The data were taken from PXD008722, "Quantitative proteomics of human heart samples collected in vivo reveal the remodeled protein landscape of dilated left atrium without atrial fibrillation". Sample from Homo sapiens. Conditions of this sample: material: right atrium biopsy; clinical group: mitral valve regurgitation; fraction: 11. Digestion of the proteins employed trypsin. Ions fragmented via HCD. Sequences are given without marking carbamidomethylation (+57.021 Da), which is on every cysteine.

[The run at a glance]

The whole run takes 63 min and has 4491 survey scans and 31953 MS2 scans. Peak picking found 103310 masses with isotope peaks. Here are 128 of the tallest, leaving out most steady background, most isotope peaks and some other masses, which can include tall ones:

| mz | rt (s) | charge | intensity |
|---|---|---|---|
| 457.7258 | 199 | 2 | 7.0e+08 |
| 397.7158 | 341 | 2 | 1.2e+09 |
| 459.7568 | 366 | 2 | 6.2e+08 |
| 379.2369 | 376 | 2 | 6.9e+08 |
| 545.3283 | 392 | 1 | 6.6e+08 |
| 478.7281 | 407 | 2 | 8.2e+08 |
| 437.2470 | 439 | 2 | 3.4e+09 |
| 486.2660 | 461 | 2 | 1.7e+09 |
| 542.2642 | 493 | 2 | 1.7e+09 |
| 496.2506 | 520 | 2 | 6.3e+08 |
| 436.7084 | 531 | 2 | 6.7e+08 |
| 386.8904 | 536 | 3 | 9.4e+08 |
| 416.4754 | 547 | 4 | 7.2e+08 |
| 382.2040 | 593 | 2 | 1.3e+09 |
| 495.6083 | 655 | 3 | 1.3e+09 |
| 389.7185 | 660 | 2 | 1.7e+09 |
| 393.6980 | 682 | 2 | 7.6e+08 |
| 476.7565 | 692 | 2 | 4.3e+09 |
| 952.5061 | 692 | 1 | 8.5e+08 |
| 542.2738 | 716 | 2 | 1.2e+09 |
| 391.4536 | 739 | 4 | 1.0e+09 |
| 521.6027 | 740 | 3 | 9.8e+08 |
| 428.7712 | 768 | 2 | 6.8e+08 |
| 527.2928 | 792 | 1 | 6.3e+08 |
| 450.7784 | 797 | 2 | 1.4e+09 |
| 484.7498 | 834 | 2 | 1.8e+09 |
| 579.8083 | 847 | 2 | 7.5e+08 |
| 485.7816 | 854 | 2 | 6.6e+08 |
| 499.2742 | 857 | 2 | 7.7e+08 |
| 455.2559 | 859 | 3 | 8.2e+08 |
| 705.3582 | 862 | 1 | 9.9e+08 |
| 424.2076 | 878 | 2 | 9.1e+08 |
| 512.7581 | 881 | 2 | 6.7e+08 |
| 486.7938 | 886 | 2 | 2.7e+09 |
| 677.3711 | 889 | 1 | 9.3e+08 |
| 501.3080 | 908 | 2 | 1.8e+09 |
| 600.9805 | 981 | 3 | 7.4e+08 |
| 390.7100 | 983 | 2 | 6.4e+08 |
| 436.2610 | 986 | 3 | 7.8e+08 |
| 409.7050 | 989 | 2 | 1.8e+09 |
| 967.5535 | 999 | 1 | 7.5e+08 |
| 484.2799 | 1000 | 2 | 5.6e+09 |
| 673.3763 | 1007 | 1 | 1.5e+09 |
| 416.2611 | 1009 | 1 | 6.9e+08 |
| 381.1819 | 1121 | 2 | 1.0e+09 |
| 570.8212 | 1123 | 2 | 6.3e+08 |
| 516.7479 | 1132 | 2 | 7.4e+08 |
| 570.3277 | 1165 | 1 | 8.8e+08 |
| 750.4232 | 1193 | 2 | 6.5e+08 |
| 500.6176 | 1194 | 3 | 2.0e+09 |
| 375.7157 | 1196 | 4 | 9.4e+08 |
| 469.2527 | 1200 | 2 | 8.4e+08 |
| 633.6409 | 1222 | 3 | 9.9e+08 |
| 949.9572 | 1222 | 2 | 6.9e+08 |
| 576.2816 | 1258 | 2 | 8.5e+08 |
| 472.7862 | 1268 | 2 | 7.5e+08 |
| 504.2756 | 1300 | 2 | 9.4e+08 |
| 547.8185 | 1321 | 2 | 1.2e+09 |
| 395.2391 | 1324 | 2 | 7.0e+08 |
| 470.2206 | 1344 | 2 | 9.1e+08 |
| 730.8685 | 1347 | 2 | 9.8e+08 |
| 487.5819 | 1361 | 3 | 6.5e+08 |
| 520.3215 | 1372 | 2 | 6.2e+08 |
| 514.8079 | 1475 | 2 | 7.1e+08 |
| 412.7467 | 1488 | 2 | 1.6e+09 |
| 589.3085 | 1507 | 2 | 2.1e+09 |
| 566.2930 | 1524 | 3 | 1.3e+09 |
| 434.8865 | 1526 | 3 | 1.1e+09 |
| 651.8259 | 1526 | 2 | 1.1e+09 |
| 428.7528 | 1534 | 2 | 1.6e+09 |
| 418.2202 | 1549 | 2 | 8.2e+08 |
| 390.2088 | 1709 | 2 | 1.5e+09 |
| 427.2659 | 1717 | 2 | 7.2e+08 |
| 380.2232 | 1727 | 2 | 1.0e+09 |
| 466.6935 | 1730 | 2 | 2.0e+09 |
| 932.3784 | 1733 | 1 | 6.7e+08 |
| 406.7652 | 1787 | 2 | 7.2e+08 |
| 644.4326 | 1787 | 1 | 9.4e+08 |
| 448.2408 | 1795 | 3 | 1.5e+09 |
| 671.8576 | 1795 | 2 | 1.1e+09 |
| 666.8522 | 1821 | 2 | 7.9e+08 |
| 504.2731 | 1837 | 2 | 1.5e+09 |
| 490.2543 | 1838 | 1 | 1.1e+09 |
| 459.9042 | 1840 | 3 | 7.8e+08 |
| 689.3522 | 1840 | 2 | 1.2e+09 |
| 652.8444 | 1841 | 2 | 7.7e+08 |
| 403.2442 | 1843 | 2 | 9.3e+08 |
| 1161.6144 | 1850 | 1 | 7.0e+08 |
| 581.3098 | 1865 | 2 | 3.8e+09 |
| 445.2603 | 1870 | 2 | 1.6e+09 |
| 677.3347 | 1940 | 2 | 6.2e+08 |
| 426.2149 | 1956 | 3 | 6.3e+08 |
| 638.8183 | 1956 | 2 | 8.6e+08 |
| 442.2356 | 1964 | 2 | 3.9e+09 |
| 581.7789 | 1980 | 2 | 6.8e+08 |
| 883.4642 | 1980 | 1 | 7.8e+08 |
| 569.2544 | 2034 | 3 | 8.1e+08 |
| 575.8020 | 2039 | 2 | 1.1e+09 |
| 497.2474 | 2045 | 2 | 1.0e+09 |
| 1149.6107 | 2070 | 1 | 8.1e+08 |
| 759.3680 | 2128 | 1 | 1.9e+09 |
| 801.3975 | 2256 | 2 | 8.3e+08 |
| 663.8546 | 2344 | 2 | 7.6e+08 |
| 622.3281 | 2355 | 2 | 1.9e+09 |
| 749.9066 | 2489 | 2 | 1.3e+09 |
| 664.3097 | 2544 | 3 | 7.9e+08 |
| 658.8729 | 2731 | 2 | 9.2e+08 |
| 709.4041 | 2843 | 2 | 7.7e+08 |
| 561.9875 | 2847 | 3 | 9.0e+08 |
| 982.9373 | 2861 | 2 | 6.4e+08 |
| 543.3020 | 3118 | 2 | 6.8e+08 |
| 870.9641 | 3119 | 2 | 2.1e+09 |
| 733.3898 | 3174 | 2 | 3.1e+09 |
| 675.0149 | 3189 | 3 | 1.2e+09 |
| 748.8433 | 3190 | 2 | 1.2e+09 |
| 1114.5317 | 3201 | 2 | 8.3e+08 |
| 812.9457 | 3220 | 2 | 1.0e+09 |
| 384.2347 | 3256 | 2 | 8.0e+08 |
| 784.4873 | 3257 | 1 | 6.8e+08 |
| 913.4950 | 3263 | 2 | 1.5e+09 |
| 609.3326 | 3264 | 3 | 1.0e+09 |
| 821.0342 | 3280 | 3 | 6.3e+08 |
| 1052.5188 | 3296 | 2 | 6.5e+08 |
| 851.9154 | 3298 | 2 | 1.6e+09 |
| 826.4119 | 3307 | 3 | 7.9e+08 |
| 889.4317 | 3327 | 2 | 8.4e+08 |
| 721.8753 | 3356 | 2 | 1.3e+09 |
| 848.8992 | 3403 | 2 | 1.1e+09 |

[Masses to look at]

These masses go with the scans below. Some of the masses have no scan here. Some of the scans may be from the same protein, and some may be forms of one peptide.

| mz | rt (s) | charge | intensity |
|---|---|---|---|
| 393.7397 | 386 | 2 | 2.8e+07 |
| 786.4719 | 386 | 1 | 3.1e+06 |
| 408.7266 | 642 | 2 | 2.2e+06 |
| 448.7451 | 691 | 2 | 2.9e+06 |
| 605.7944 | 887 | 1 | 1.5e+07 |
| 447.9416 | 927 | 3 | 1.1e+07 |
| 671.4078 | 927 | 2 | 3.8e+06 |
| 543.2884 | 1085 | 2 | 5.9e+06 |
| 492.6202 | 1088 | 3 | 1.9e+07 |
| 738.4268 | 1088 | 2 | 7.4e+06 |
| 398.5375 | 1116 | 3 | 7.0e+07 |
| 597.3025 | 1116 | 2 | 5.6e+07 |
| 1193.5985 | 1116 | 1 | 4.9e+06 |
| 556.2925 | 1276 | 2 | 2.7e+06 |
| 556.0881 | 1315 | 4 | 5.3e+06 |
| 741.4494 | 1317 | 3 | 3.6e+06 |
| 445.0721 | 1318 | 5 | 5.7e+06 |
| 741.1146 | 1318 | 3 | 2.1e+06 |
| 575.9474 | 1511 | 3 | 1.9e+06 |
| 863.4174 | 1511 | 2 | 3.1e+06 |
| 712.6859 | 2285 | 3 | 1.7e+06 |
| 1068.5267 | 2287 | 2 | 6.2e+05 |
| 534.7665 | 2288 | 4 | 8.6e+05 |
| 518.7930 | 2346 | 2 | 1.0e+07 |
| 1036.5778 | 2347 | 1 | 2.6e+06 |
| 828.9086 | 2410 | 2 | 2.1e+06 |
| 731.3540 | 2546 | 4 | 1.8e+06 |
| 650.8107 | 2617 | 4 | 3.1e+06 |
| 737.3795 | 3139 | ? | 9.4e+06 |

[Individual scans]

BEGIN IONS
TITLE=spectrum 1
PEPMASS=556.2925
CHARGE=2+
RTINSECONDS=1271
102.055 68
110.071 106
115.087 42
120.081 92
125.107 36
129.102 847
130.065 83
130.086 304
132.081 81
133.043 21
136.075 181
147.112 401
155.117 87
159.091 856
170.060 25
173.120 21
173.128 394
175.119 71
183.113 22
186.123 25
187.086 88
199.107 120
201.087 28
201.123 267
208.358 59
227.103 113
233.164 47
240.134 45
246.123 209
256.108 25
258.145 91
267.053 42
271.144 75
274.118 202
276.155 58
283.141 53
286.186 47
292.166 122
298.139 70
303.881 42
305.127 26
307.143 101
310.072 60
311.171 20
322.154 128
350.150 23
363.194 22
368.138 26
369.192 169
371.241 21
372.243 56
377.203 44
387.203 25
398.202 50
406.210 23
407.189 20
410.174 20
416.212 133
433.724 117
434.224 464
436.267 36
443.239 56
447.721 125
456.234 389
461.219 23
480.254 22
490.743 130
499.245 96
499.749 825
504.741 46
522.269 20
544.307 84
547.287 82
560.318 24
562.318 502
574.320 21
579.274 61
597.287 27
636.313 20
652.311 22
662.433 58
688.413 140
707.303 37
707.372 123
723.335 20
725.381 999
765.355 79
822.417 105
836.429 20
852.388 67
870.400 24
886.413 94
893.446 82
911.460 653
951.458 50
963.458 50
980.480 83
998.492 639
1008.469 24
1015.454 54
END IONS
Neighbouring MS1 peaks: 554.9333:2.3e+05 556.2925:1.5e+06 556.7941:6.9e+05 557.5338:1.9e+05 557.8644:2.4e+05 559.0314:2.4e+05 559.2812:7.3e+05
Ions assigned: [(147.112, "y1"), (276.155, "y2"), (377.203, "y3"), (434.224, "y4"), (562.318, "y5"), (725.381, "y6"), (363.194, "y6++"), (911.460, "y7"), (456.234, "y7++"), (998.492, "y8"), (499.749, "y8++"), (201.123, "b2"), (387.203, "b3"), (836.429, "b7"), (129.102, "y1-H2O"), (130.086, "y1-NH3"), (258.145, "y2-H2O"), (416.212, "y4-H2O"), (544.307, "y5-H2O"), (707.372, "y6-H2O"), (893.446, "y7-H2O"), (447.721, "y7-NH3++"), (980.480, "y8-H2O"), (490.743, "y8-H2O++"), (183.113, "b2-H2O"), (369.192, "b3-H2O"), (173.128, "a2"), (547.287, "precursor-H2O++"), (186.123, "int KG"), (246.123, "int SW-CO"), (256.108, "int SW-H2O"), (274.118, "int SW"), (292.166, "int YK"), (322.154, "int WY-CO"), (350.150, "int WY"), (102.055, "imm(E)"), (136.075, "imm(Y)"), (159.091, "imm(W)")]
Proposed peptide: LSWYKGTEK, 99%

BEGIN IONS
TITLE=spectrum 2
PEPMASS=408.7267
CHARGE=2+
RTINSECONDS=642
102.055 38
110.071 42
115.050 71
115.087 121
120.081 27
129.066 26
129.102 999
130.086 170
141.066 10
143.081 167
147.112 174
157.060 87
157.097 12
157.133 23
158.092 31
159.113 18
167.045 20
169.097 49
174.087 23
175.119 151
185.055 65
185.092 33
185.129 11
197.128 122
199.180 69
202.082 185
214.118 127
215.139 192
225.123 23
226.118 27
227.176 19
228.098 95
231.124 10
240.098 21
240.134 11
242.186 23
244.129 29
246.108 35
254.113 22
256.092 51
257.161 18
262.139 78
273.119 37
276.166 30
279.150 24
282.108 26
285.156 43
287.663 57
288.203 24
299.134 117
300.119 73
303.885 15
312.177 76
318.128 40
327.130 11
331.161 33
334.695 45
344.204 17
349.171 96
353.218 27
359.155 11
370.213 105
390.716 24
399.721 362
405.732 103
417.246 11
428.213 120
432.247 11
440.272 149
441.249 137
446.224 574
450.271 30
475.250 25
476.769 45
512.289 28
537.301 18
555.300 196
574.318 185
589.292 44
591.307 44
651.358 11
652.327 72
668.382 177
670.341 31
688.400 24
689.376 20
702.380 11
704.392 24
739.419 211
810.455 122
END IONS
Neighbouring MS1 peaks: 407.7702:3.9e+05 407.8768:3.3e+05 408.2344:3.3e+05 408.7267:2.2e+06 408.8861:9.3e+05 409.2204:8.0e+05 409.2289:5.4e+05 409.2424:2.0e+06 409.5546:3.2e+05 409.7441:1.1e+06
Ions assigned: [(147.112, "y1"), (262.139, "y2"), (349.171, "y3"), (446.224, "y4"), (242.186, "b2"), (670.341, "b6"), (129.102, "y1-H2O"), (130.086, "y1-NH3"), (244.129, "y2-H2O"), (331.161, "y3-H2O"), (428.213, "y4-H2O"), (353.218, "b3-H2O"), (450.271, "b4-H2O"), (537.301, "b5-H2O"), (652.327, "b6-H2O"), (399.721, "precursor-H2O++"), (282.108, "int PSD-H2O"), (300.119, "int PSD"), (102.055, "imm(E)")]
Proposed peptide: KLEPSDK, 95%

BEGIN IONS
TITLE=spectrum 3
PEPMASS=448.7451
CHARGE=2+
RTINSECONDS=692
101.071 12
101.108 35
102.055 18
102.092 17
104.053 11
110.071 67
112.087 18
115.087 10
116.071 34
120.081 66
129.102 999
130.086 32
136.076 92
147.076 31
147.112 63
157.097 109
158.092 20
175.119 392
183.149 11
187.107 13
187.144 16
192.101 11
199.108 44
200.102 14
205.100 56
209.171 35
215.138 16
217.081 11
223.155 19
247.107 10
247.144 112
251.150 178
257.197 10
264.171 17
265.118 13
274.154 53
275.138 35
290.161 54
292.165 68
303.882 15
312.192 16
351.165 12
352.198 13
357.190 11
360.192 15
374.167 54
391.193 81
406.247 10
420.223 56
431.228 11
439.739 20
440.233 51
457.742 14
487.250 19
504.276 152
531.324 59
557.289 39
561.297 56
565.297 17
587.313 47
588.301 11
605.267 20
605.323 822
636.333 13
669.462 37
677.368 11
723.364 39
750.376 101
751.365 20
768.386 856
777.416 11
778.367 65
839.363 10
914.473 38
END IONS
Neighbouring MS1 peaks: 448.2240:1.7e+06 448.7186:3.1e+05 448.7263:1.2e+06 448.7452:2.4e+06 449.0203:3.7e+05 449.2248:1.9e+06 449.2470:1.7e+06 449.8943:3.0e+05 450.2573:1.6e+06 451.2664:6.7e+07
Ions assigned: [(175.119, "y1"), (391.193, "y3"), (504.276, "y4"), (605.323, "y5"), (768.386, "y6"), (292.165, "b2"), (158.092, "y1-NH3"), (374.167, "y3-NH3"), (487.250, "y4-NH3"), (587.313, "y5-H2O"), (588.301, "y5-NH3"), (750.376, "y6-H2O"), (751.365, "y6-NH3"), (274.154, "b2-H2O"), (275.138, "b2-NH3"), (101.108, "a1"), (264.171, "a2"), (439.739, "precursor-H2O++"), (440.233, "precursor-NH3++"), (187.144, "int TL-CO"), (215.138, "int TL"), (217.081, "int TD"), (247.107, "int YT-H2O"), (265.118, "int YT"), (112.087, "imm(R-NH3)"), (136.076, "imm(Y)")]
Proposed peptide: KYTLTDR, 99%

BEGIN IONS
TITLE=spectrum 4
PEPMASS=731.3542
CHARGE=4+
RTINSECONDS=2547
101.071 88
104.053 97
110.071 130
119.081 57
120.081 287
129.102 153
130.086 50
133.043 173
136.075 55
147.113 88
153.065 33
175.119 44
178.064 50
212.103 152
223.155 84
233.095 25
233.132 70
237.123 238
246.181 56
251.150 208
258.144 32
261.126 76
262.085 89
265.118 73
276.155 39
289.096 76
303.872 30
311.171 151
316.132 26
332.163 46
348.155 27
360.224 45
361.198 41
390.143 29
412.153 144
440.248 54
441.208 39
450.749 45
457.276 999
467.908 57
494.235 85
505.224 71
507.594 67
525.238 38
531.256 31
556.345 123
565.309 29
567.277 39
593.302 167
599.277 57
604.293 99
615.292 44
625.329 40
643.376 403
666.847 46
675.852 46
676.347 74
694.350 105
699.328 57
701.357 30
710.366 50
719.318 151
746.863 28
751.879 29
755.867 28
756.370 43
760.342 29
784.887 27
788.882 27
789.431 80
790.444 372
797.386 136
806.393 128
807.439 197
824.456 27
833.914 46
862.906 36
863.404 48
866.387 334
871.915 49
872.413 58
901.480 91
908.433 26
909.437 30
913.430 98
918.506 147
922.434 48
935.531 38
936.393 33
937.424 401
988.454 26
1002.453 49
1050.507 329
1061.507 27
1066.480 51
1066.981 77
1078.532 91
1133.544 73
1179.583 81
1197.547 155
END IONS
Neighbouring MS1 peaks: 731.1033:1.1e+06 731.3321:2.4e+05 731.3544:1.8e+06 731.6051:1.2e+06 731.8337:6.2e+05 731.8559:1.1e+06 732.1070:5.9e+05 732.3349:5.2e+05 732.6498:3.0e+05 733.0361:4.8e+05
Ions assigned: [(147.113, "y1"), (246.181, "y2"), (360.224, "y3"), (457.276, "y4"), (556.345, "y5"), (643.376, "y6"), (790.444, "y7"), (918.506, "y8"), (1078.532, "y9"), (1179.583, "y10"), (251.150, "b2"), (494.235, "b4"), (593.302, "b5"), (694.350, "b6"), (807.439, "b7"), (935.531, "b8"), (625.329, "b11++"), (675.852, "b12++"), (755.867, "b13++"), (806.393, "b14++"), (871.915, "b15++"), (922.434, "b16++"), (615.292, "b16+++"), (1002.453, "b17++"), (1066.480, "b18++"), (760.342, "b19+++"), (129.102, "y1-H2O"), (130.086, "y1-NH3"), (440.248, "y4-NH3"), (901.480, "y8-NH3"), (450.749, "y8-H2O++"), (1061.507, "y9-NH3"), (531.256, "y9-NH3++"), (361.198, "b3-H2O"), (676.347, "b6-H2O"), (789.431, "b7-H2O"), (666.847, "b12-H2O++"), (746.863, "b13-H2O++"), (797.386, "b14-H2O++"), (862.906, "b15-H2O++"), (863.404, "b15-NH3++"), (913.430, "b16-H2O++"), (223.155, "a2"), (565.309, "a5"), (212.103, "int PN"), (233.095, "int TM"), (258.144, "int KE"), (262.085, "int TC"), (289.096, "int CQ"), (311.171, "int VPN"), (390.143, "int QTC"), (101.071, "imm(Q)"), (104.053, "imm(M)"), (110.071, "imm(H)"), (120.081, "imm(F)"), (133.043, "imm(C(cam))"), (756.370, "b13++ isotope"), (872.413, "b15++ isotope"), (1066.981, "b18++ isotope")]
Proposed peptide: HLQDVTLKEGQTCTMTCQFSVPNVK isolated at M+1, 99%

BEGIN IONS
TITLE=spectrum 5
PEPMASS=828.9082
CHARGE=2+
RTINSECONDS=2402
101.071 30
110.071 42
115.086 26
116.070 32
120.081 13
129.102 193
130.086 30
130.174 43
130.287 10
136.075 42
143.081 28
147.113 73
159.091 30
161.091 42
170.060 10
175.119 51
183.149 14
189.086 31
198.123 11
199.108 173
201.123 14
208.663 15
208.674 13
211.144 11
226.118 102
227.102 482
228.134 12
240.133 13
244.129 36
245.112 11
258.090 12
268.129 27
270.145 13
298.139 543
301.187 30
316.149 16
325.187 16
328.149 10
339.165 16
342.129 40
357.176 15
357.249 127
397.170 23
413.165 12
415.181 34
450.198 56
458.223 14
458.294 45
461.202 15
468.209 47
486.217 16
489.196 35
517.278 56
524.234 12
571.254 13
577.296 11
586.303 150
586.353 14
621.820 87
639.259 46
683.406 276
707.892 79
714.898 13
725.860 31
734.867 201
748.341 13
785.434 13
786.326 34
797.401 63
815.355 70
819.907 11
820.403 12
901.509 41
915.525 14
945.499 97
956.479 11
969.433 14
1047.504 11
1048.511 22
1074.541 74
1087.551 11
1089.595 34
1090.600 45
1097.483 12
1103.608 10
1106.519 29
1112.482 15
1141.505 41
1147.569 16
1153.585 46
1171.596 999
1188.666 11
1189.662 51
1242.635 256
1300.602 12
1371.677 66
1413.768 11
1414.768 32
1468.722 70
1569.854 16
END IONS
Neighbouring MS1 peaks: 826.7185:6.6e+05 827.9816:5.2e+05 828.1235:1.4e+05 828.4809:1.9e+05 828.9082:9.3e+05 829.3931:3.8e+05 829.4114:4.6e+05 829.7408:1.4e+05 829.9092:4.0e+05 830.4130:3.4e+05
Ions assigned: [(147.113, "y1"), (357.249, "y3"), (458.294, "y4"), (586.353, "y5"), (683.406, "y6"), (945.499, "y8"), (1074.541, "y9"), (1171.596, "y10"), (586.303, "y10++"), (1242.635, "y11"), (621.820, "y11++"), (1371.677, "y12"), (1468.722, "y13"), (734.867, "y13++"), (189.086, "b2"), (415.181, "b4"), (486.217, "b5"), (129.102, "y1-H2O"), (130.086, "y1-NH3"), (1153.585, "y10-H2O"), (577.296, "y10-H2O++"), (725.860, "y13-H2O++"), (268.129, "b3-H2O"), (397.170, "b4-H2O"), (468.209, "b5-H2O"), (161.091, "a2"), (458.223, "a5"), (819.907, "precursor-H2O++"), (183.149, "int PL-CO"), (198.123, "int PQ-CO"), (199.108, "int TP"), (211.144, "int PL"), (226.118, "int PQ"), (227.102, "int PE"), (298.139, "int PEA"), (328.149, "int TPE"), (342.129, "int PED"), (413.165, "int APED"), (489.196, "int PEDF"), (524.234, "int PEAPE"), (639.259, "int PEAPED"), (101.071, "imm(Q)"), (120.081, "imm(F)"), (820.403, "precursor-H2O++ isotope")]
Proposed peptide: STPEAPEDFPQTPLK, 99%

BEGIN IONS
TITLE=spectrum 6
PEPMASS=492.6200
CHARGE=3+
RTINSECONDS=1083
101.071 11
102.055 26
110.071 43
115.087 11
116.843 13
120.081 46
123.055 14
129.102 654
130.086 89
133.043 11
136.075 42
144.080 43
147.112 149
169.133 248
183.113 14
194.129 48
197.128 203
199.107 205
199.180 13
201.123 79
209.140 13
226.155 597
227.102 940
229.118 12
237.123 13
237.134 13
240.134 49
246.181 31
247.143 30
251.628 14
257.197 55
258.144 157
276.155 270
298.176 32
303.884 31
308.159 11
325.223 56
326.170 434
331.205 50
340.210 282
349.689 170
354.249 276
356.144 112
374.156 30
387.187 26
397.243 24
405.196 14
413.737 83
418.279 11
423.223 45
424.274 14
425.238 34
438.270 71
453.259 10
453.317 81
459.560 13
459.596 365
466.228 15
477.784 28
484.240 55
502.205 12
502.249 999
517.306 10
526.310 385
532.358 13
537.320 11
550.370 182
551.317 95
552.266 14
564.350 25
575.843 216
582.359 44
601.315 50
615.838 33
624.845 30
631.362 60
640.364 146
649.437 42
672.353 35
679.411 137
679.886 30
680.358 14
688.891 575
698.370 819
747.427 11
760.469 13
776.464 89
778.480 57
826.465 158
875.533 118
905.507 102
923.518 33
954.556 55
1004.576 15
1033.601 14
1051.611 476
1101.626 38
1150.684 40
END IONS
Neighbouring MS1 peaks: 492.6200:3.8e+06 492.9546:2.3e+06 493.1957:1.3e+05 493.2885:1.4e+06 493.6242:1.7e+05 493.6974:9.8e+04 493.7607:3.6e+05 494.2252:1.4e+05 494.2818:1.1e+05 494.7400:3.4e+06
Ions assigned: [(147.112, "y1"), (276.155, "y2"), (405.196, "y3"), (502.249, "y4"), (251.628, "y4++"), (601.315, "y5"), (698.370, "y6"), (349.689, "y6++"), (826.465, "y7"), (413.737, "y7++"), (954.556, "y8"), (477.784, "y8++"), (1051.611, "y9"), (526.310, "y9++"), (1150.684, "y10"), (575.843, "y10++"), (640.364, "y11++"), (688.891, "y12++"), (459.596, "y12+++"), (197.128, "b2"), (326.170, "b3"), (425.238, "b4"), (778.480, "b7"), (875.533, "b8"), (438.270, "b8++"), (129.102, "y1-H2O"), (130.086, "y1-NH3"), (258.144, "y2-H2O"), (387.187, "y3-H2O"), (484.240, "y4-H2O"), (680.358, "y6-H2O"), (1033.601, "y9-H2O"), (517.306, "y9-H2O++"), (631.362, "y11-H2O++"), (679.886, "y12-H2O++"), (308.159, "b3-H2O"), (760.469, "b7-H2O"), (169.133, "a2"), (298.176, "a3"), (397.243, "a4"), (199.107, "int PE-CO"), (201.123, "int EV-CO"), (226.155, "int PK"), (227.102, "int PE"), (229.118, "int EV"), (257.197, "int KK"), (325.223, "int VPK"), (354.249, "int PKK"), (356.144, "int PEE"), (423.223, "int PEVP"), (453.317, "int VPKK"), (550.370, "int PKKPV"), (551.317, "int PEVPK"), (552.266, "int PVPEE"), (679.411, "int PEVPKK"), (102.055, "imm(E)")]
Proposed peptide: VPEVPKKPVPEEK, 99%

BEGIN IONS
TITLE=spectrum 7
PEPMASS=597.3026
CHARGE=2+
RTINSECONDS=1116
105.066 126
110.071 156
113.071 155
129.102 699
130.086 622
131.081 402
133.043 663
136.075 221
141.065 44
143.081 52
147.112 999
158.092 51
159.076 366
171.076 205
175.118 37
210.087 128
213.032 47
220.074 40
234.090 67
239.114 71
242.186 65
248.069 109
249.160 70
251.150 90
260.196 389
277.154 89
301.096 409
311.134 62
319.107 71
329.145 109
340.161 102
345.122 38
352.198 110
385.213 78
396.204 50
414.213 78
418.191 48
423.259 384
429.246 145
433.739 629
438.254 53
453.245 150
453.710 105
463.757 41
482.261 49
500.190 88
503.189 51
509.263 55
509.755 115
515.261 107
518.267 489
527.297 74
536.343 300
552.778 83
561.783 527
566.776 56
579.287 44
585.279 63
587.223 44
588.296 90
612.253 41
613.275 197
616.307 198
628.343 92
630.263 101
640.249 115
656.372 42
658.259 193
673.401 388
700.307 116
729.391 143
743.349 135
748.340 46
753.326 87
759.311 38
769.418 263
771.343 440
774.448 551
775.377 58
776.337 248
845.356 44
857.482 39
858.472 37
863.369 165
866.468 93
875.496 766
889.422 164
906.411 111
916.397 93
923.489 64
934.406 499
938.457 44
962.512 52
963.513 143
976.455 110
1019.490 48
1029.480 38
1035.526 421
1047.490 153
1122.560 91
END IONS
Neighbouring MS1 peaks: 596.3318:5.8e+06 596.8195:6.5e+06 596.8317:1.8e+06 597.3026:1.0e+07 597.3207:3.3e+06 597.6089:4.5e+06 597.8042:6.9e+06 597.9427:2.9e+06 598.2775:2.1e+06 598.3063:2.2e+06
Ions assigned: [(147.112, "y1"), (260.196, "y2"), (423.259, "y3"), (536.343, "y4"), (673.401, "y5"), (774.448, "y6"), (875.496, "y7"), (438.254, "y7++"), (1035.526, "y8"), (518.267, "y8++"), (1122.560, "y9"), (561.783, "y9++"), (159.076, "b2"), (319.107, "b3"), (658.259, "b6"), (771.343, "b7"), (934.406, "b8"), (1047.490, "b9"), (129.102, "y1-H2O"), (130.086, "y1-NH3"), (242.186, "y2-H2O"), (656.372, "y5-NH3"), (857.482, "y7-H2O"), (858.472, "y7-NH3"), (429.246, "y7-H2O++"), (509.263, "y8-H2O++"), (509.755, "y8-NH3++"), (552.778, "y9-H2O++"), (141.065, "b2-H2O"), (301.096, "b3-H2O"), (503.189, "b5-H2O"), (640.249, "b6-H2O"), (753.326, "b7-H2O"), (916.397, "b8-H2O"), (1029.480, "b9-H2O"), (131.081, "a2"), (630.263, "a6"), (743.349, "a7"), (906.411, "a8"), (1019.490, "a9"), (588.296, "precursor-H2O++"), (220.074, "int SC-CO"), (239.114, "int TH"), (248.069, "int SC"), (249.160, "int LY-CO"), (251.150, "int HL"), (277.154, "int LY"), (340.161, "int TTH"), (352.198, "int THL"), (414.213, "int HLY"), (453.245, "int TTHL"), (500.190, "int CTTH"), (515.261, "int THLY"), (527.297, "int HLYI"), (110.071, "imm(H)"), (133.043, "imm(C(cam))"), (136.075, "imm(Y)")]
Proposed peptide: ASCTTHLYIK, 99%

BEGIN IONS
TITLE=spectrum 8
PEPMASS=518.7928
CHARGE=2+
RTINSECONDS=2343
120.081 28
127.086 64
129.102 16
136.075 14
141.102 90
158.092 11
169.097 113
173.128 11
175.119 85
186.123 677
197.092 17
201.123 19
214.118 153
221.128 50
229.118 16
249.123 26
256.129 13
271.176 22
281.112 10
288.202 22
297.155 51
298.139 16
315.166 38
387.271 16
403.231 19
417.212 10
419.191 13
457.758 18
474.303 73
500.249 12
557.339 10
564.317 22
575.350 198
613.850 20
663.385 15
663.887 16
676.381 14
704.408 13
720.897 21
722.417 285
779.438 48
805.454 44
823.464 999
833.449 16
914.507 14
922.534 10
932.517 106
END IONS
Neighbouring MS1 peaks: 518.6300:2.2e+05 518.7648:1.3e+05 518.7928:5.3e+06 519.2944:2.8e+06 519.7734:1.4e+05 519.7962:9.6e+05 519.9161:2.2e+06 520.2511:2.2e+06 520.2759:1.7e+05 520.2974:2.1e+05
Ions assigned: [(175.119, "y1"), (288.202, "y2"), (387.271, "y3"), (474.303, "y4"), (575.350, "y5"), (722.417, "y6"), (823.464, "y7"), (922.534, "y8"), (214.118, "b2"), (315.166, "b3"), (158.092, "y1-NH3"), (271.176, "y2-NH3"), (557.339, "y5-H2O"), (704.408, "y6-H2O"), (805.454, "y7-H2O"), (403.231, "y7-H2O++"), (197.092, "b2-NH3"), (297.155, "b3-H2O"), (298.139, "b3-NH3"), (186.123, "a2"), (173.128, "int VT-CO"), (201.123, "int VT"), (221.128, "int TF-CO"), (249.123, "int TF"), (120.081, "imm(F)")]
Proposed peptide: NVTFTSVIR, 99%

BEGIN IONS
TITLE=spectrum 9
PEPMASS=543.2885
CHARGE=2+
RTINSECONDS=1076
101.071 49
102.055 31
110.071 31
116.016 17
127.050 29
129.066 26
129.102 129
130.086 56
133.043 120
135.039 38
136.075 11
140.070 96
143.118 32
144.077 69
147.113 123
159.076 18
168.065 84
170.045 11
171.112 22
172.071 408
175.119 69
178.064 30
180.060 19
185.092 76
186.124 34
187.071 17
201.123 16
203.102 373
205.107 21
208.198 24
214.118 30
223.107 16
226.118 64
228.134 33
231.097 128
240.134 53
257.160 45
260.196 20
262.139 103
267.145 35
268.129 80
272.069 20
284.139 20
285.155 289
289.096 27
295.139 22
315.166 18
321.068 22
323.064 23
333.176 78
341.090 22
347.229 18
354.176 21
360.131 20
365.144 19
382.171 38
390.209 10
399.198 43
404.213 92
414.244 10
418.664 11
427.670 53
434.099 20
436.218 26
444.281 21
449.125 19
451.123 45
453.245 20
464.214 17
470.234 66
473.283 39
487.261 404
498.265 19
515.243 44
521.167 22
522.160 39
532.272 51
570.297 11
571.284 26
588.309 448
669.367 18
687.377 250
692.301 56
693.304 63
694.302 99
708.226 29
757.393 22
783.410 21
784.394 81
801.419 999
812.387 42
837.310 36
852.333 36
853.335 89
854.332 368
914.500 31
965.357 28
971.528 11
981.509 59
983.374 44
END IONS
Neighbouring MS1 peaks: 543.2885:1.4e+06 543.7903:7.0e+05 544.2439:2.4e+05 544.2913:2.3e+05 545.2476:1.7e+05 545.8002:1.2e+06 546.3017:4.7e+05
Ions assigned: [(175.119, "y1"), (390.209, "y3"), (487.261, "y4"), (588.309, "y5"), (687.377, "y6"), (801.419, "y7"), (914.500, "y8"), (971.528, "y9"), (172.071, "b2"), (285.155, "b3"), (399.198, "b4"), (498.265, "b5"), (470.234, "y4-NH3"), (570.297, "y5-H2O"), (571.284, "y5-NH3"), (669.367, "y6-H2O"), (784.394, "y7-NH3"), (267.145, "b3-H2O"), (268.129, "b3-NH3"), (382.171, "b4-NH3"), (144.077, "a2"), (257.160, "a3"), (143.118, "int GI-CO"), (171.112, "int GI"), (185.092, "int PS"), (186.124, "int NV-CO"), (201.123, "int VT"), (214.118, "int NV"), (228.134, "int IN"), (315.166, "int NVT"), (101.071, "imm(Q)")]
Proposed peptide: NGINVTPSQR, 99%

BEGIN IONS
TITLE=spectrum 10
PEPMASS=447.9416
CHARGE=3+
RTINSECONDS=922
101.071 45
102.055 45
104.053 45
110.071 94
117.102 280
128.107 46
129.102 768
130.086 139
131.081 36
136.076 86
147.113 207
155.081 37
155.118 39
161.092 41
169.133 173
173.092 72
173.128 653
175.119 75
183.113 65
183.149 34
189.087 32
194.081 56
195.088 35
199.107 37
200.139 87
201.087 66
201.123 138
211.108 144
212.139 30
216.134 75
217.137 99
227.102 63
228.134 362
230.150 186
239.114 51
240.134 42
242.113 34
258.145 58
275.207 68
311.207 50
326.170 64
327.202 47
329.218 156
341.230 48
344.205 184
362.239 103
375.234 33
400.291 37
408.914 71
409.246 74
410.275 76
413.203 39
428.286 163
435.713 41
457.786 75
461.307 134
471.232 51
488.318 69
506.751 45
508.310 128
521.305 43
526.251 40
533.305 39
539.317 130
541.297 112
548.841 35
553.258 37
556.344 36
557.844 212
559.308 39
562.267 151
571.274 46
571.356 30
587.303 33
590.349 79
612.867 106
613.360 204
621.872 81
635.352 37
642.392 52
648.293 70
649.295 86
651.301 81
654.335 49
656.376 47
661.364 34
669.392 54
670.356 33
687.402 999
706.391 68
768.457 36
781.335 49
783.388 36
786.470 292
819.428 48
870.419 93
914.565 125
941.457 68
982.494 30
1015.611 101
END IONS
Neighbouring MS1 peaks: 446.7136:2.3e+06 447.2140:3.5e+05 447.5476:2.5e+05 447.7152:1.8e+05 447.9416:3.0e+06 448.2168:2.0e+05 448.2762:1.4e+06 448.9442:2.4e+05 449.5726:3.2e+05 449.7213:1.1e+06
Ions assigned: [(147.113, "y1"), (275.207, "y2"), (362.239, "y3"), (461.307, "y4"), (590.349, "y5"), (687.402, "y6"), (344.205, "y6++"), (786.470, "y7"), (914.565, "y8"), (457.786, "y8++"), (1015.611, "y9"), (508.310, "y9++"), (557.844, "y10++"), (621.872, "y11++"), (228.134, "b2"), (327.202, "b3"), (556.344, "b5"), (129.102, "y1-H2O"), (130.086, "y1-NH3"), (669.392, "y6-H2O"), (768.457, "y7-H2O"), (548.841, "y10-H2O++"), (612.867, "y11-H2O++"), (613.360, "y11-NH3++"), (211.108, "b2-NH3"), (539.317, "b5-NH3"), (200.139, "a2"), (173.128, "int VT-CO"), (183.113, "int VT-H2O"), (199.107, "int PE-CO"), (201.123, "int VT"), (212.139, "int TK-H2O"), (216.134, "int SK"), (227.102, "int PE"), (230.150, "int TK"), (311.207, "int VTK-H2O"), (326.170, "int VPE"), (329.218, "int VTK"), (413.203, "int PEVS"), (428.286, "int VTKV"), (541.297, "int PEVSK"), (101.071, "imm(Q)"), (102.055, "imm(E)")]
Proposed peptide: VQVTKVPEVSKK, 99%

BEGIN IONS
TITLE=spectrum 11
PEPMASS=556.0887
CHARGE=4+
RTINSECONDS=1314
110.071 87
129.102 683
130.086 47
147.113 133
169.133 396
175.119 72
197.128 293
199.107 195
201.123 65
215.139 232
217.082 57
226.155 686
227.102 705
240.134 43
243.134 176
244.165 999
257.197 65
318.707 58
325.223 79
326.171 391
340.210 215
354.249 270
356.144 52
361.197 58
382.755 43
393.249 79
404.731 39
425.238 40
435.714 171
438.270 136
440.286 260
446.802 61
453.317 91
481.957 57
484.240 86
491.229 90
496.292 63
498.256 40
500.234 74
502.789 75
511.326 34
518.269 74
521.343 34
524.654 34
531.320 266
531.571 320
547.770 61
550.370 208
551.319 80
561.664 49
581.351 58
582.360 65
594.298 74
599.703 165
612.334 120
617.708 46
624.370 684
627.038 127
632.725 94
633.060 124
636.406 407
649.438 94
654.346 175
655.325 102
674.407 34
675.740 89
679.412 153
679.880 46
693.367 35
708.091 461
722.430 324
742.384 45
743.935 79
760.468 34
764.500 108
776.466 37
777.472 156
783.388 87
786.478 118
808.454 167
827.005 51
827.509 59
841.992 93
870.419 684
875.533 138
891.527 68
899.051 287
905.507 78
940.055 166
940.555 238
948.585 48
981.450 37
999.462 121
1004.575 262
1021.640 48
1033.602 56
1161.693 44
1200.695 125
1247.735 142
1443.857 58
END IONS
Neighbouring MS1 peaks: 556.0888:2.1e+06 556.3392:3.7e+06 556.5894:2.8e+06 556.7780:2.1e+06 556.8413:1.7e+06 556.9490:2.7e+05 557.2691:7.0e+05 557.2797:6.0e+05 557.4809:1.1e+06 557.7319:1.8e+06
Compared with scan 6, this peptide measures about 745.49 Da heavier. Shared peaks include that scan's b2, b3, b4, b8, b8++ and y1. Moved by the same mass, divided by the ion's charge: scan 6's y2 to 1021.640 (y9 here), y4 to 1247.735 (y11 here), y4++ to 624.370 (y11++ here), y6 to 1443.857 (y13 here), y6++ to 722.430 (y13++ here).
Ions assigned: [(147.113, "y1"), (244.165, "y2"), (440.286, "y4"), (636.406, "y6"), (318.707, "y6++"), (764.500, "y7"), (382.755, "y7++"), (446.802, "y8++"), (1021.640, "y9"), (511.326, "y9++"), (1247.735, "y11"), (624.370, "y11++"), (1443.857, "y13"), (722.430, "y13++"), (481.957, "y13+++"), (786.478, "y14++"), (524.654, "y14+++"), (899.051, "y16++"), (599.703, "y16+++"), (948.585, "y17++"), (632.725, "y17+++"), (675.740, "y18+++"), (708.091, "y19+++"), (531.320, "y19++++"), (197.128, "b2"), (326.171, "b3"), (425.238, "b4"), (875.533, "b8"), (438.270, "b8++"), (1200.695, "b11"), (841.992, "b15++"), (561.664, "b15+++"), (891.527, "b16++"), (940.055, "b17++"), (627.038, "b17+++"), (129.102, "y1-H2O"), (130.086, "y1-NH3"), (226.155, "y2-H2O"), (325.223, "y3-H2O"), (777.472, "y14-H2O++"), (760.468, "b7-H2O"), (169.133, "a2"), (199.107, "int PE-CO"), (227.102, "int PE"), (257.197, "int KK"), (354.249, "int PKK"), (356.144, "int PEE"), (393.249, "int PVPV"), (453.317, "int VPKK"), (484.240, "int PEEK"), (550.370, "int PKKPV"), (551.319, "int PEVPK"), (612.334, "int PEEKK"), (679.412, "int PEVPKK"), (531.571, "y19++++ isotope"), (633.060, "y17+++ isotope"), (940.555, "b17++ isotope")]
Proposed peptide: VPEVPKKPVPEEKKPVPVPK, 99%

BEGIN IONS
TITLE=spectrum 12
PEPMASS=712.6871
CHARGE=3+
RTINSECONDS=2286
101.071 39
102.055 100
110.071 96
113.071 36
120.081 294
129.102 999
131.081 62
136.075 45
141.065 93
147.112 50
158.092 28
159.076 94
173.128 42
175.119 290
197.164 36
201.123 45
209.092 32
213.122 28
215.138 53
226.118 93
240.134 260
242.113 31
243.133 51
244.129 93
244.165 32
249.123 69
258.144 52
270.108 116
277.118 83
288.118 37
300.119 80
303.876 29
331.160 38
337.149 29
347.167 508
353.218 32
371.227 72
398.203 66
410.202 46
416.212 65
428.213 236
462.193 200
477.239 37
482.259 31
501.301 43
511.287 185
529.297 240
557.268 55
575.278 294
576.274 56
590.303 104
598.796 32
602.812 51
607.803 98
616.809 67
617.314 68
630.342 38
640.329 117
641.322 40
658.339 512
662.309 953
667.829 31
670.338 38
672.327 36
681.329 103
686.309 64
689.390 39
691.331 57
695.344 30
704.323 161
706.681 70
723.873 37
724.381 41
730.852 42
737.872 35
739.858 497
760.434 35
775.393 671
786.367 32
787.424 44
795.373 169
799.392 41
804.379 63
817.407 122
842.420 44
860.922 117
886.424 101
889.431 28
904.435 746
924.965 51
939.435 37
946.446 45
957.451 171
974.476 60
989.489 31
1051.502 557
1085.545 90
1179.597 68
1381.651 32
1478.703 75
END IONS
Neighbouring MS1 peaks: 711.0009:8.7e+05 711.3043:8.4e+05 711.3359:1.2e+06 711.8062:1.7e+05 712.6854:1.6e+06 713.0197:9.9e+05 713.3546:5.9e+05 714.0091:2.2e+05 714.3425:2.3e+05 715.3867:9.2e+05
Ions assigned: [(175.119, "y1"), (347.167, "y3"), (462.193, "y4"), (575.278, "y5"), (662.309, "y6"), (775.393, "y7"), (904.435, "y8"), (1051.502, "y9"), (1179.597, "y10"), (590.303, "y10++"), (1381.651, "y12"), (691.331, "y12++"), (1478.703, "y13"), (739.858, "y13++"), (804.379, "y14++"), (860.922, "y15++"), (924.965, "y16++"), (989.489, "y17++"), (159.076, "b2"), (288.118, "b3"), (416.212, "b4"), (529.297, "b5"), (658.339, "b6"), (842.420, "b8"), (957.451, "b9"), (1085.545, "b10"), (616.809, "b11++"), (681.329, "b12++"), (737.872, "b13++"), (158.092, "y1-NH3"), (557.268, "y5-H2O"), (886.424, "y8-H2O"), (730.852, "y13-H2O++"), (795.373, "y14-H2O++"), (141.065, "b2-H2O"), (270.108, "b3-H2O"), (398.203, "b4-H2O"), (511.287, "b5-H2O"), (640.329, "b6-H2O"), (939.435, "b9-H2O"), (607.803, "b11-H2O++"), (672.327, "b12-H2O++"), (131.081, "a2"), (501.301, "a5"), (630.342, "a6"), (706.681, "precursor-H2O+++"), (173.128, "int IS-CO"), (201.123, "int IS"), (215.138, "int LE-CO"), (240.134, "int EK-H2O"), (243.133, "int LE"), (244.129, "int DK"), (249.123, "int FE-CO"), (258.144, "int EK"), (277.118, "int FE"), (300.119, "int PSD"), (331.160, "int SDK"), (353.218, "int EKL-H2O"), (371.227, "int EKL"), (428.213, "int PSDK"), (704.323, "int PSDKFE"), (102.055, "imm(E)"), (120.081, "imm(F)"), (617.314, "b11++ isotope")]
Proposed peptide: GTEKLEPSDKFEISIDGDR, 99%

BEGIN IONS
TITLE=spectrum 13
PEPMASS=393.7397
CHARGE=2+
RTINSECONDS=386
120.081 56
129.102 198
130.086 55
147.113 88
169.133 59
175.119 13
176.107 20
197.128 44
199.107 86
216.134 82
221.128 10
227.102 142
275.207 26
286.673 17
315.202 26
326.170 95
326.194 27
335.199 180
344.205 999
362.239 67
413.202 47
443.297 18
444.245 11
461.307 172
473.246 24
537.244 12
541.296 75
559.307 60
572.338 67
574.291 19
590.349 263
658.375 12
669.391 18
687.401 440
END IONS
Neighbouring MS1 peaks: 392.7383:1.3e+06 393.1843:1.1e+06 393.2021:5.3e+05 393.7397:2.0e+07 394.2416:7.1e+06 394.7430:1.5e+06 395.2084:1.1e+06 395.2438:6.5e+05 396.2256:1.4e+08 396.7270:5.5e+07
Compared with scan 10, this peptide measures about 555.34 Da lighter. Recurring here: scan 10's y1, y2, y3, y4, y5, y6 and y6++.
Ions assigned: [(147.113, "y1"), (275.207, "y2"), (362.239, "y3"), (461.307, "y4"), (590.349, "y5"), (687.401, "y6"), (344.205, "y6++"), (197.128, "b2"), (326.170, "b3"), (129.102, "y1-H2O"), (130.086, "y1-NH3"), (443.297, "y4-H2O"), (572.338, "y5-H2O"), (286.673, "y5-H2O++"), (669.391, "y6-H2O"), (335.199, "y6-H2O++"), (169.133, "a2"), (199.107, "int PE-CO"), (216.134, "int SK"), (227.102, "int PE"), (315.202, "int VSK"), (413.202, "int PEVS"), (444.245, "int EVSK"), (541.296, "int PEVSK")]
Proposed peptide: VPEVSKK, 99%

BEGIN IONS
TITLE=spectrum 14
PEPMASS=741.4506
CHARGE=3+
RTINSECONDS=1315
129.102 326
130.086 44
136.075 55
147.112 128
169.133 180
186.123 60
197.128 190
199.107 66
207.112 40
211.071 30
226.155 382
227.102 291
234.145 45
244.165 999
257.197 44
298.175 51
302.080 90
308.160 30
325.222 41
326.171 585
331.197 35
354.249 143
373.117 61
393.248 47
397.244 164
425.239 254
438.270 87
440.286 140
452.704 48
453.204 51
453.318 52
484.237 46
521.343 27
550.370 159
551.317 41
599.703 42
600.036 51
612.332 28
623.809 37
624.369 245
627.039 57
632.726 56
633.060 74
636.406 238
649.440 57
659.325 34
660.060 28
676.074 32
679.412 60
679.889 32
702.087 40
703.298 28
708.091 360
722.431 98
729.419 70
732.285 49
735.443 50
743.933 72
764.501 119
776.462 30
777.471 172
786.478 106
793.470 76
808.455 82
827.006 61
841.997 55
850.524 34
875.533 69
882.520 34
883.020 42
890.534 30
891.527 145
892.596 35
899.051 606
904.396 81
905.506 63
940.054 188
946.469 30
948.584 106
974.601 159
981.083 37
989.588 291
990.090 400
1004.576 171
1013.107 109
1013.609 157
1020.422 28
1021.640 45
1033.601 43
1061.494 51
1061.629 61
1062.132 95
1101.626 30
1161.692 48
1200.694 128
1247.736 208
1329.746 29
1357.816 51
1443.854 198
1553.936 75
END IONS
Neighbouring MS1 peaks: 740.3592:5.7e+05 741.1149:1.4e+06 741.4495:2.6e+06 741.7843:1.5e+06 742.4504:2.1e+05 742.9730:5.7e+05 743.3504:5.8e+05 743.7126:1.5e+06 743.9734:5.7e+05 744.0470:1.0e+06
Ions assigned: [(147.112, "y1"), (244.165, "y2"), (440.286, "y4"), (636.406, "y6"), (764.501, "y7"), (892.596, "y8"), (1021.640, "y9"), (1247.736, "y11"), (624.369, "y11++"), (1443.854, "y13"), (722.431, "y13++"), (786.478, "y14++"), (850.524, "y15++"), (899.051, "y16++"), (948.584, "y17++"), (632.726, "y17+++"), (1013.107, "y18++"), (1061.629, "y19++"), (708.091, "y19+++"), (197.128, "b2"), (326.171, "b3"), (425.239, "b4"), (875.533, "b8"), (438.270, "b8++"), (974.601, "b9"), (1200.694, "b11"), (1329.746, "b12"), (729.419, "b13++"), (793.470, "b14++"), (841.997, "b15++"), (891.527, "b16++"), (940.054, "b17++"), (989.588, "b18++"), (129.102, "y1-H2O"), (130.086, "y1-NH3"), (226.155, "y2-H2O"), (325.222, "y3-H2O"), (1553.936, "y14-H2O"), (777.471, "y14-H2O++"), (890.534, "y16-NH3++"), (308.160, "b3-H2O"), (882.520, "b16-H2O++"), (883.020, "b16-NH3++"), (981.083, "b18-NH3++"), (169.133, "a2"), (298.175, "a3"), (397.244, "a4"), (735.443, "precursor-NH3+++"), (199.107, "int PE-CO"), (227.102, "int PE"), (257.197, "int KK"), (354.249, "int PKK"), (393.248, "int PVPV"), (453.318, "int VPKK"), (484.237, "int PEEK"), (550.370, "int PKKPV"), (551.317, "int PEVPK"), (612.332, "int PEEKK"), (679.412, "int PEVPKK"), (633.060, "y17+++ isotope"), (990.090, "b18++ isotope"), (1013.609, "y18++ isotope"), (1062.132, "y19++ isotope")]
Proposed peptide: VPEVPKKPVPEEKKPVPVPK isolated at M+1, 99%

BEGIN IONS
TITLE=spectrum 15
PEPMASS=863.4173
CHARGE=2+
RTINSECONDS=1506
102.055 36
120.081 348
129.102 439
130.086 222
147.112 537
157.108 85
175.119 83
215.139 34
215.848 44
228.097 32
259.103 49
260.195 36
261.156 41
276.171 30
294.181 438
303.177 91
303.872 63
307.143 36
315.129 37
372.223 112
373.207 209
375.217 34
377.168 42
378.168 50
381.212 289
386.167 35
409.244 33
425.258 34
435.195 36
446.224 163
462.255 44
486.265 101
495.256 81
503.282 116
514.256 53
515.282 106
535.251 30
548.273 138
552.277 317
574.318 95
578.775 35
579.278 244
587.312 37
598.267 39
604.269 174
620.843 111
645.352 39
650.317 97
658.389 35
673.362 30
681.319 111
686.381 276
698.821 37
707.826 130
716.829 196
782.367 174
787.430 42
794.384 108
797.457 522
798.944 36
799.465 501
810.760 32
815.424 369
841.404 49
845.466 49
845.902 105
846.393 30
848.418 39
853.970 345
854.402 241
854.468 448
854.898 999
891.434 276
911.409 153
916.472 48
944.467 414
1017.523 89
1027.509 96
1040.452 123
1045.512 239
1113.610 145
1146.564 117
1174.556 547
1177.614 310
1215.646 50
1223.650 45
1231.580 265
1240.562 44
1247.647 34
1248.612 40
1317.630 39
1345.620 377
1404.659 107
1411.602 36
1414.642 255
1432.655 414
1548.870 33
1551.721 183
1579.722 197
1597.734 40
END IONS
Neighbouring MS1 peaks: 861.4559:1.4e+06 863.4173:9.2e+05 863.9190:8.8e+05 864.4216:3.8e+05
Ions assigned: [(147.112, "y1"), (294.181, "y2"), (381.212, "y3"), (495.256, "y4"), (552.277, "y5"), (681.319, "y6"), (782.367, "y7"), (911.409, "y8"), (1040.452, "y9"), (1240.562, "y11"), (486.265, "b4"), (587.312, "b5"), (686.381, "b6"), (815.424, "b7"), (944.467, "b8"), (1045.512, "b9"), (1174.556, "b10"), (1231.580, "b11"), (1345.620, "b12"), (1432.655, "b13"), (716.829, "b13++"), (1579.722, "b14"), (129.102, "y1-H2O"), (130.086, "y1-NH3"), (276.171, "y2-H2O"), (535.251, "y5-NH3"), (1551.721, "y14-H2O"), (1027.509, "b9-H2O"), (514.256, "b9-H2O++"), (578.775, "b10-H2O++"), (1414.642, "b13-H2O"), (707.826, "b13-H2O++"), (658.389, "a6"), (787.430, "a7"), (916.472, "a8"), (1017.523, "a9"), (1146.564, "a10"), (1317.630, "a12"), (1404.659, "a13"), (854.898, "precursor-NH3++"), (259.103, "int GNS"), (102.055, "imm(E)"), (120.081, "imm(F)")]
Proposed peptide: RLSETVEETEGNSFK, 99%

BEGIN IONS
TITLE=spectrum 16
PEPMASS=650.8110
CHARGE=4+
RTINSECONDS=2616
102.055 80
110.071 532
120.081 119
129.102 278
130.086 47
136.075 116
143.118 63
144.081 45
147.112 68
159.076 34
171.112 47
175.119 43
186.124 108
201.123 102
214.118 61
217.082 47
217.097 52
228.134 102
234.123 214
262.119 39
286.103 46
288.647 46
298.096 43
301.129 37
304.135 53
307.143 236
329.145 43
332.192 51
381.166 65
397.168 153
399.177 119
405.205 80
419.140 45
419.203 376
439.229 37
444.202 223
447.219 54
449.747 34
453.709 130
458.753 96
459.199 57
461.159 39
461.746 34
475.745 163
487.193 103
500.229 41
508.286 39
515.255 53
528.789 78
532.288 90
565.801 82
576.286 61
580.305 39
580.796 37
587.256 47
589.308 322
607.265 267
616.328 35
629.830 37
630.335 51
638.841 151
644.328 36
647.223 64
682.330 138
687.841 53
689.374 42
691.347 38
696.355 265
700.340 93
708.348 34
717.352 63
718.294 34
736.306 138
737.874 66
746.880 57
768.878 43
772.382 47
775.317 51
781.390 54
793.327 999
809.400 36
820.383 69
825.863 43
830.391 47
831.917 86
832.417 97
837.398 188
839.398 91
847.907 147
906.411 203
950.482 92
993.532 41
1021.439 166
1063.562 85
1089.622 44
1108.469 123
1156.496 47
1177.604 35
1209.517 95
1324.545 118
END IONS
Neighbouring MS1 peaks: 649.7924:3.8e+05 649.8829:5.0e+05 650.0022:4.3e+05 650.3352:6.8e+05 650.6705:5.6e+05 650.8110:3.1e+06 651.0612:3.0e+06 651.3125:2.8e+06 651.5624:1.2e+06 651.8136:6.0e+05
Ions assigned: [(147.112, "y1"), (307.143, "y2"), (444.202, "y3"), (607.265, "y4"), (304.135, "y4++"), (736.306, "y5"), (793.327, "y6"), (397.168, "y6++"), (906.411, "y7"), (453.709, "y7++"), (1021.439, "y8"), (1108.469, "y9"), (1209.517, "y10"), (1324.545, "y11"), (262.119, "b2"), (399.177, "b3"), (500.229, "b4"), (587.256, "b5"), (700.340, "b6"), (837.398, "b7"), (419.203, "b7++"), (950.482, "b8"), (475.745, "b8++"), (1063.562, "b9"), (532.288, "b9++"), (1177.604, "b10"), (589.308, "b10++"), (638.841, "b11++"), (696.355, "b12++"), (746.880, "b13++"), (847.907, "b15++"), (129.102, "y1-H2O"), (130.086, "y1-NH3"), (718.294, "y5-H2O"), (775.317, "y6-H2O"), (381.166, "b3-H2O"), (682.330, "b6-H2O"), (580.305, "b10-H2O++"), (580.796, "b10-NH3++"), (630.335, "b11-NH3++"), (687.841, "b12-NH3++"), (737.874, "b13-H2O++"), (781.390, "b14-H2O++"), (839.398, "b15-NH3++"), (234.123, "a2"), (809.400, "a7"), (143.118, "int IG-CO"), (171.112, "int IG"), (186.124, "int NV-CO"), (201.123, "int SI"), (214.118, "int NV"), (217.082, "int DT"), (228.134, "int LN"), (298.096, "int HC"), (301.129, "int YH"), (329.145, "int NVD"), (419.140, "int DTSD"), (439.229, "int HTSI"), (461.159, "int YHC"), (487.193, "int GEYH"), (102.055, "imm(E)"), (110.071, "imm(H)"), (120.081, "imm(F)"), (136.075, "imm(Y)")]
Proposed peptide: NFHTSIHILNVDTSDIGEYHCK, 99%

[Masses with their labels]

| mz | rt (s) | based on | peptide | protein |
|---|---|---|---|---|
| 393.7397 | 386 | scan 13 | VPEVSKK | TTN |
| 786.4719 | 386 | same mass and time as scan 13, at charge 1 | VPEVSKK | TTN |
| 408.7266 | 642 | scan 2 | KLEPSDK | TTN |
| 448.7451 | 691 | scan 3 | KYTLTDR | TTN |
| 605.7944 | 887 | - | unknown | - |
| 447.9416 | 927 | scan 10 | VQVTKVPEVSKK | TTN |
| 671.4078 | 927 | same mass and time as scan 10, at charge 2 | VQVTKVPEVSKK | TTN |
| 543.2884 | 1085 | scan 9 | NGINVTPSQR | TTN |
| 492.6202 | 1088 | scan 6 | VPEVPKKPVPEEK | TTN |
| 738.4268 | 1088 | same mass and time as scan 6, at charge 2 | VPEVPKKPVPEEK | TTN |
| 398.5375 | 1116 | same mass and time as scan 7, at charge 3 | ASCTTHLYIK | TTN |
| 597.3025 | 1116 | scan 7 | ASCTTHLYIK | TTN |
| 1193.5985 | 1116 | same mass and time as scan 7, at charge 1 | ASCTTHLYIK | TTN |
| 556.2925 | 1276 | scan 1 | LSWYKGTEK | TTN |
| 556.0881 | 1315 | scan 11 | VPEVPKKPVPEEKKPVPVPK | TTN |
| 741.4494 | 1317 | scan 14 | VPEVPKKPVPEEKKPVPVPK isolated at M+1 | TTN |
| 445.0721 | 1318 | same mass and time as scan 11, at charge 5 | VPEVPKKPVPEEKKPVPVPK | TTN |
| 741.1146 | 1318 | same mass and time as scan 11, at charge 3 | VPEVPKKPVPEEKKPVPVPK | TTN |
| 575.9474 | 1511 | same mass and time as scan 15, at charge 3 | RLSETVEETEGNSFK | TTN |
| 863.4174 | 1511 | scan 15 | RLSETVEETEGNSFK | TTN |
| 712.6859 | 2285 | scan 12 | GTEKLEPSDKFEISIDGDR | TTN |
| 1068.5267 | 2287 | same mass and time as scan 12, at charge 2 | GTEKLEPSDKFEISIDGDR | TTN |
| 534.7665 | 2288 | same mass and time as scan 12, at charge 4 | GTEKLEPSDKFEISIDGDR | TTN |
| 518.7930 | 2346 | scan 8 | NVTFTSVIR | TTN |
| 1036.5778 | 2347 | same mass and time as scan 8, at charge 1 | NVTFTSVIR | TTN |
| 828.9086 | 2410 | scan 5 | STPEAPEDFPQTPLK | TTN |
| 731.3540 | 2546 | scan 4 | HLQDVTLKEGQTCTMTCQFSVPNVK isolated at M+1 | TTN |
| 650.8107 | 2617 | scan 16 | NFHTSIHILNVDTSDIGEYHCK | TTN |
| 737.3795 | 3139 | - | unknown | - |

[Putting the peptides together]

- Scans 1, 2, 3, 4, 5, 6, 7, 8, 9, 10, 11, 12, 13, 14, 15 and 16: 15 peptides of Titin (TTN, Q8WZ42). These scans cover residues 3727-3741, 5927-5933, 6496-6517, 6836-6844, 8783-8792, 8831-8840, 9181-9195, 9615-9638, 9677-9701, 10128-10139 and 10243-10262 of its 34350 residues.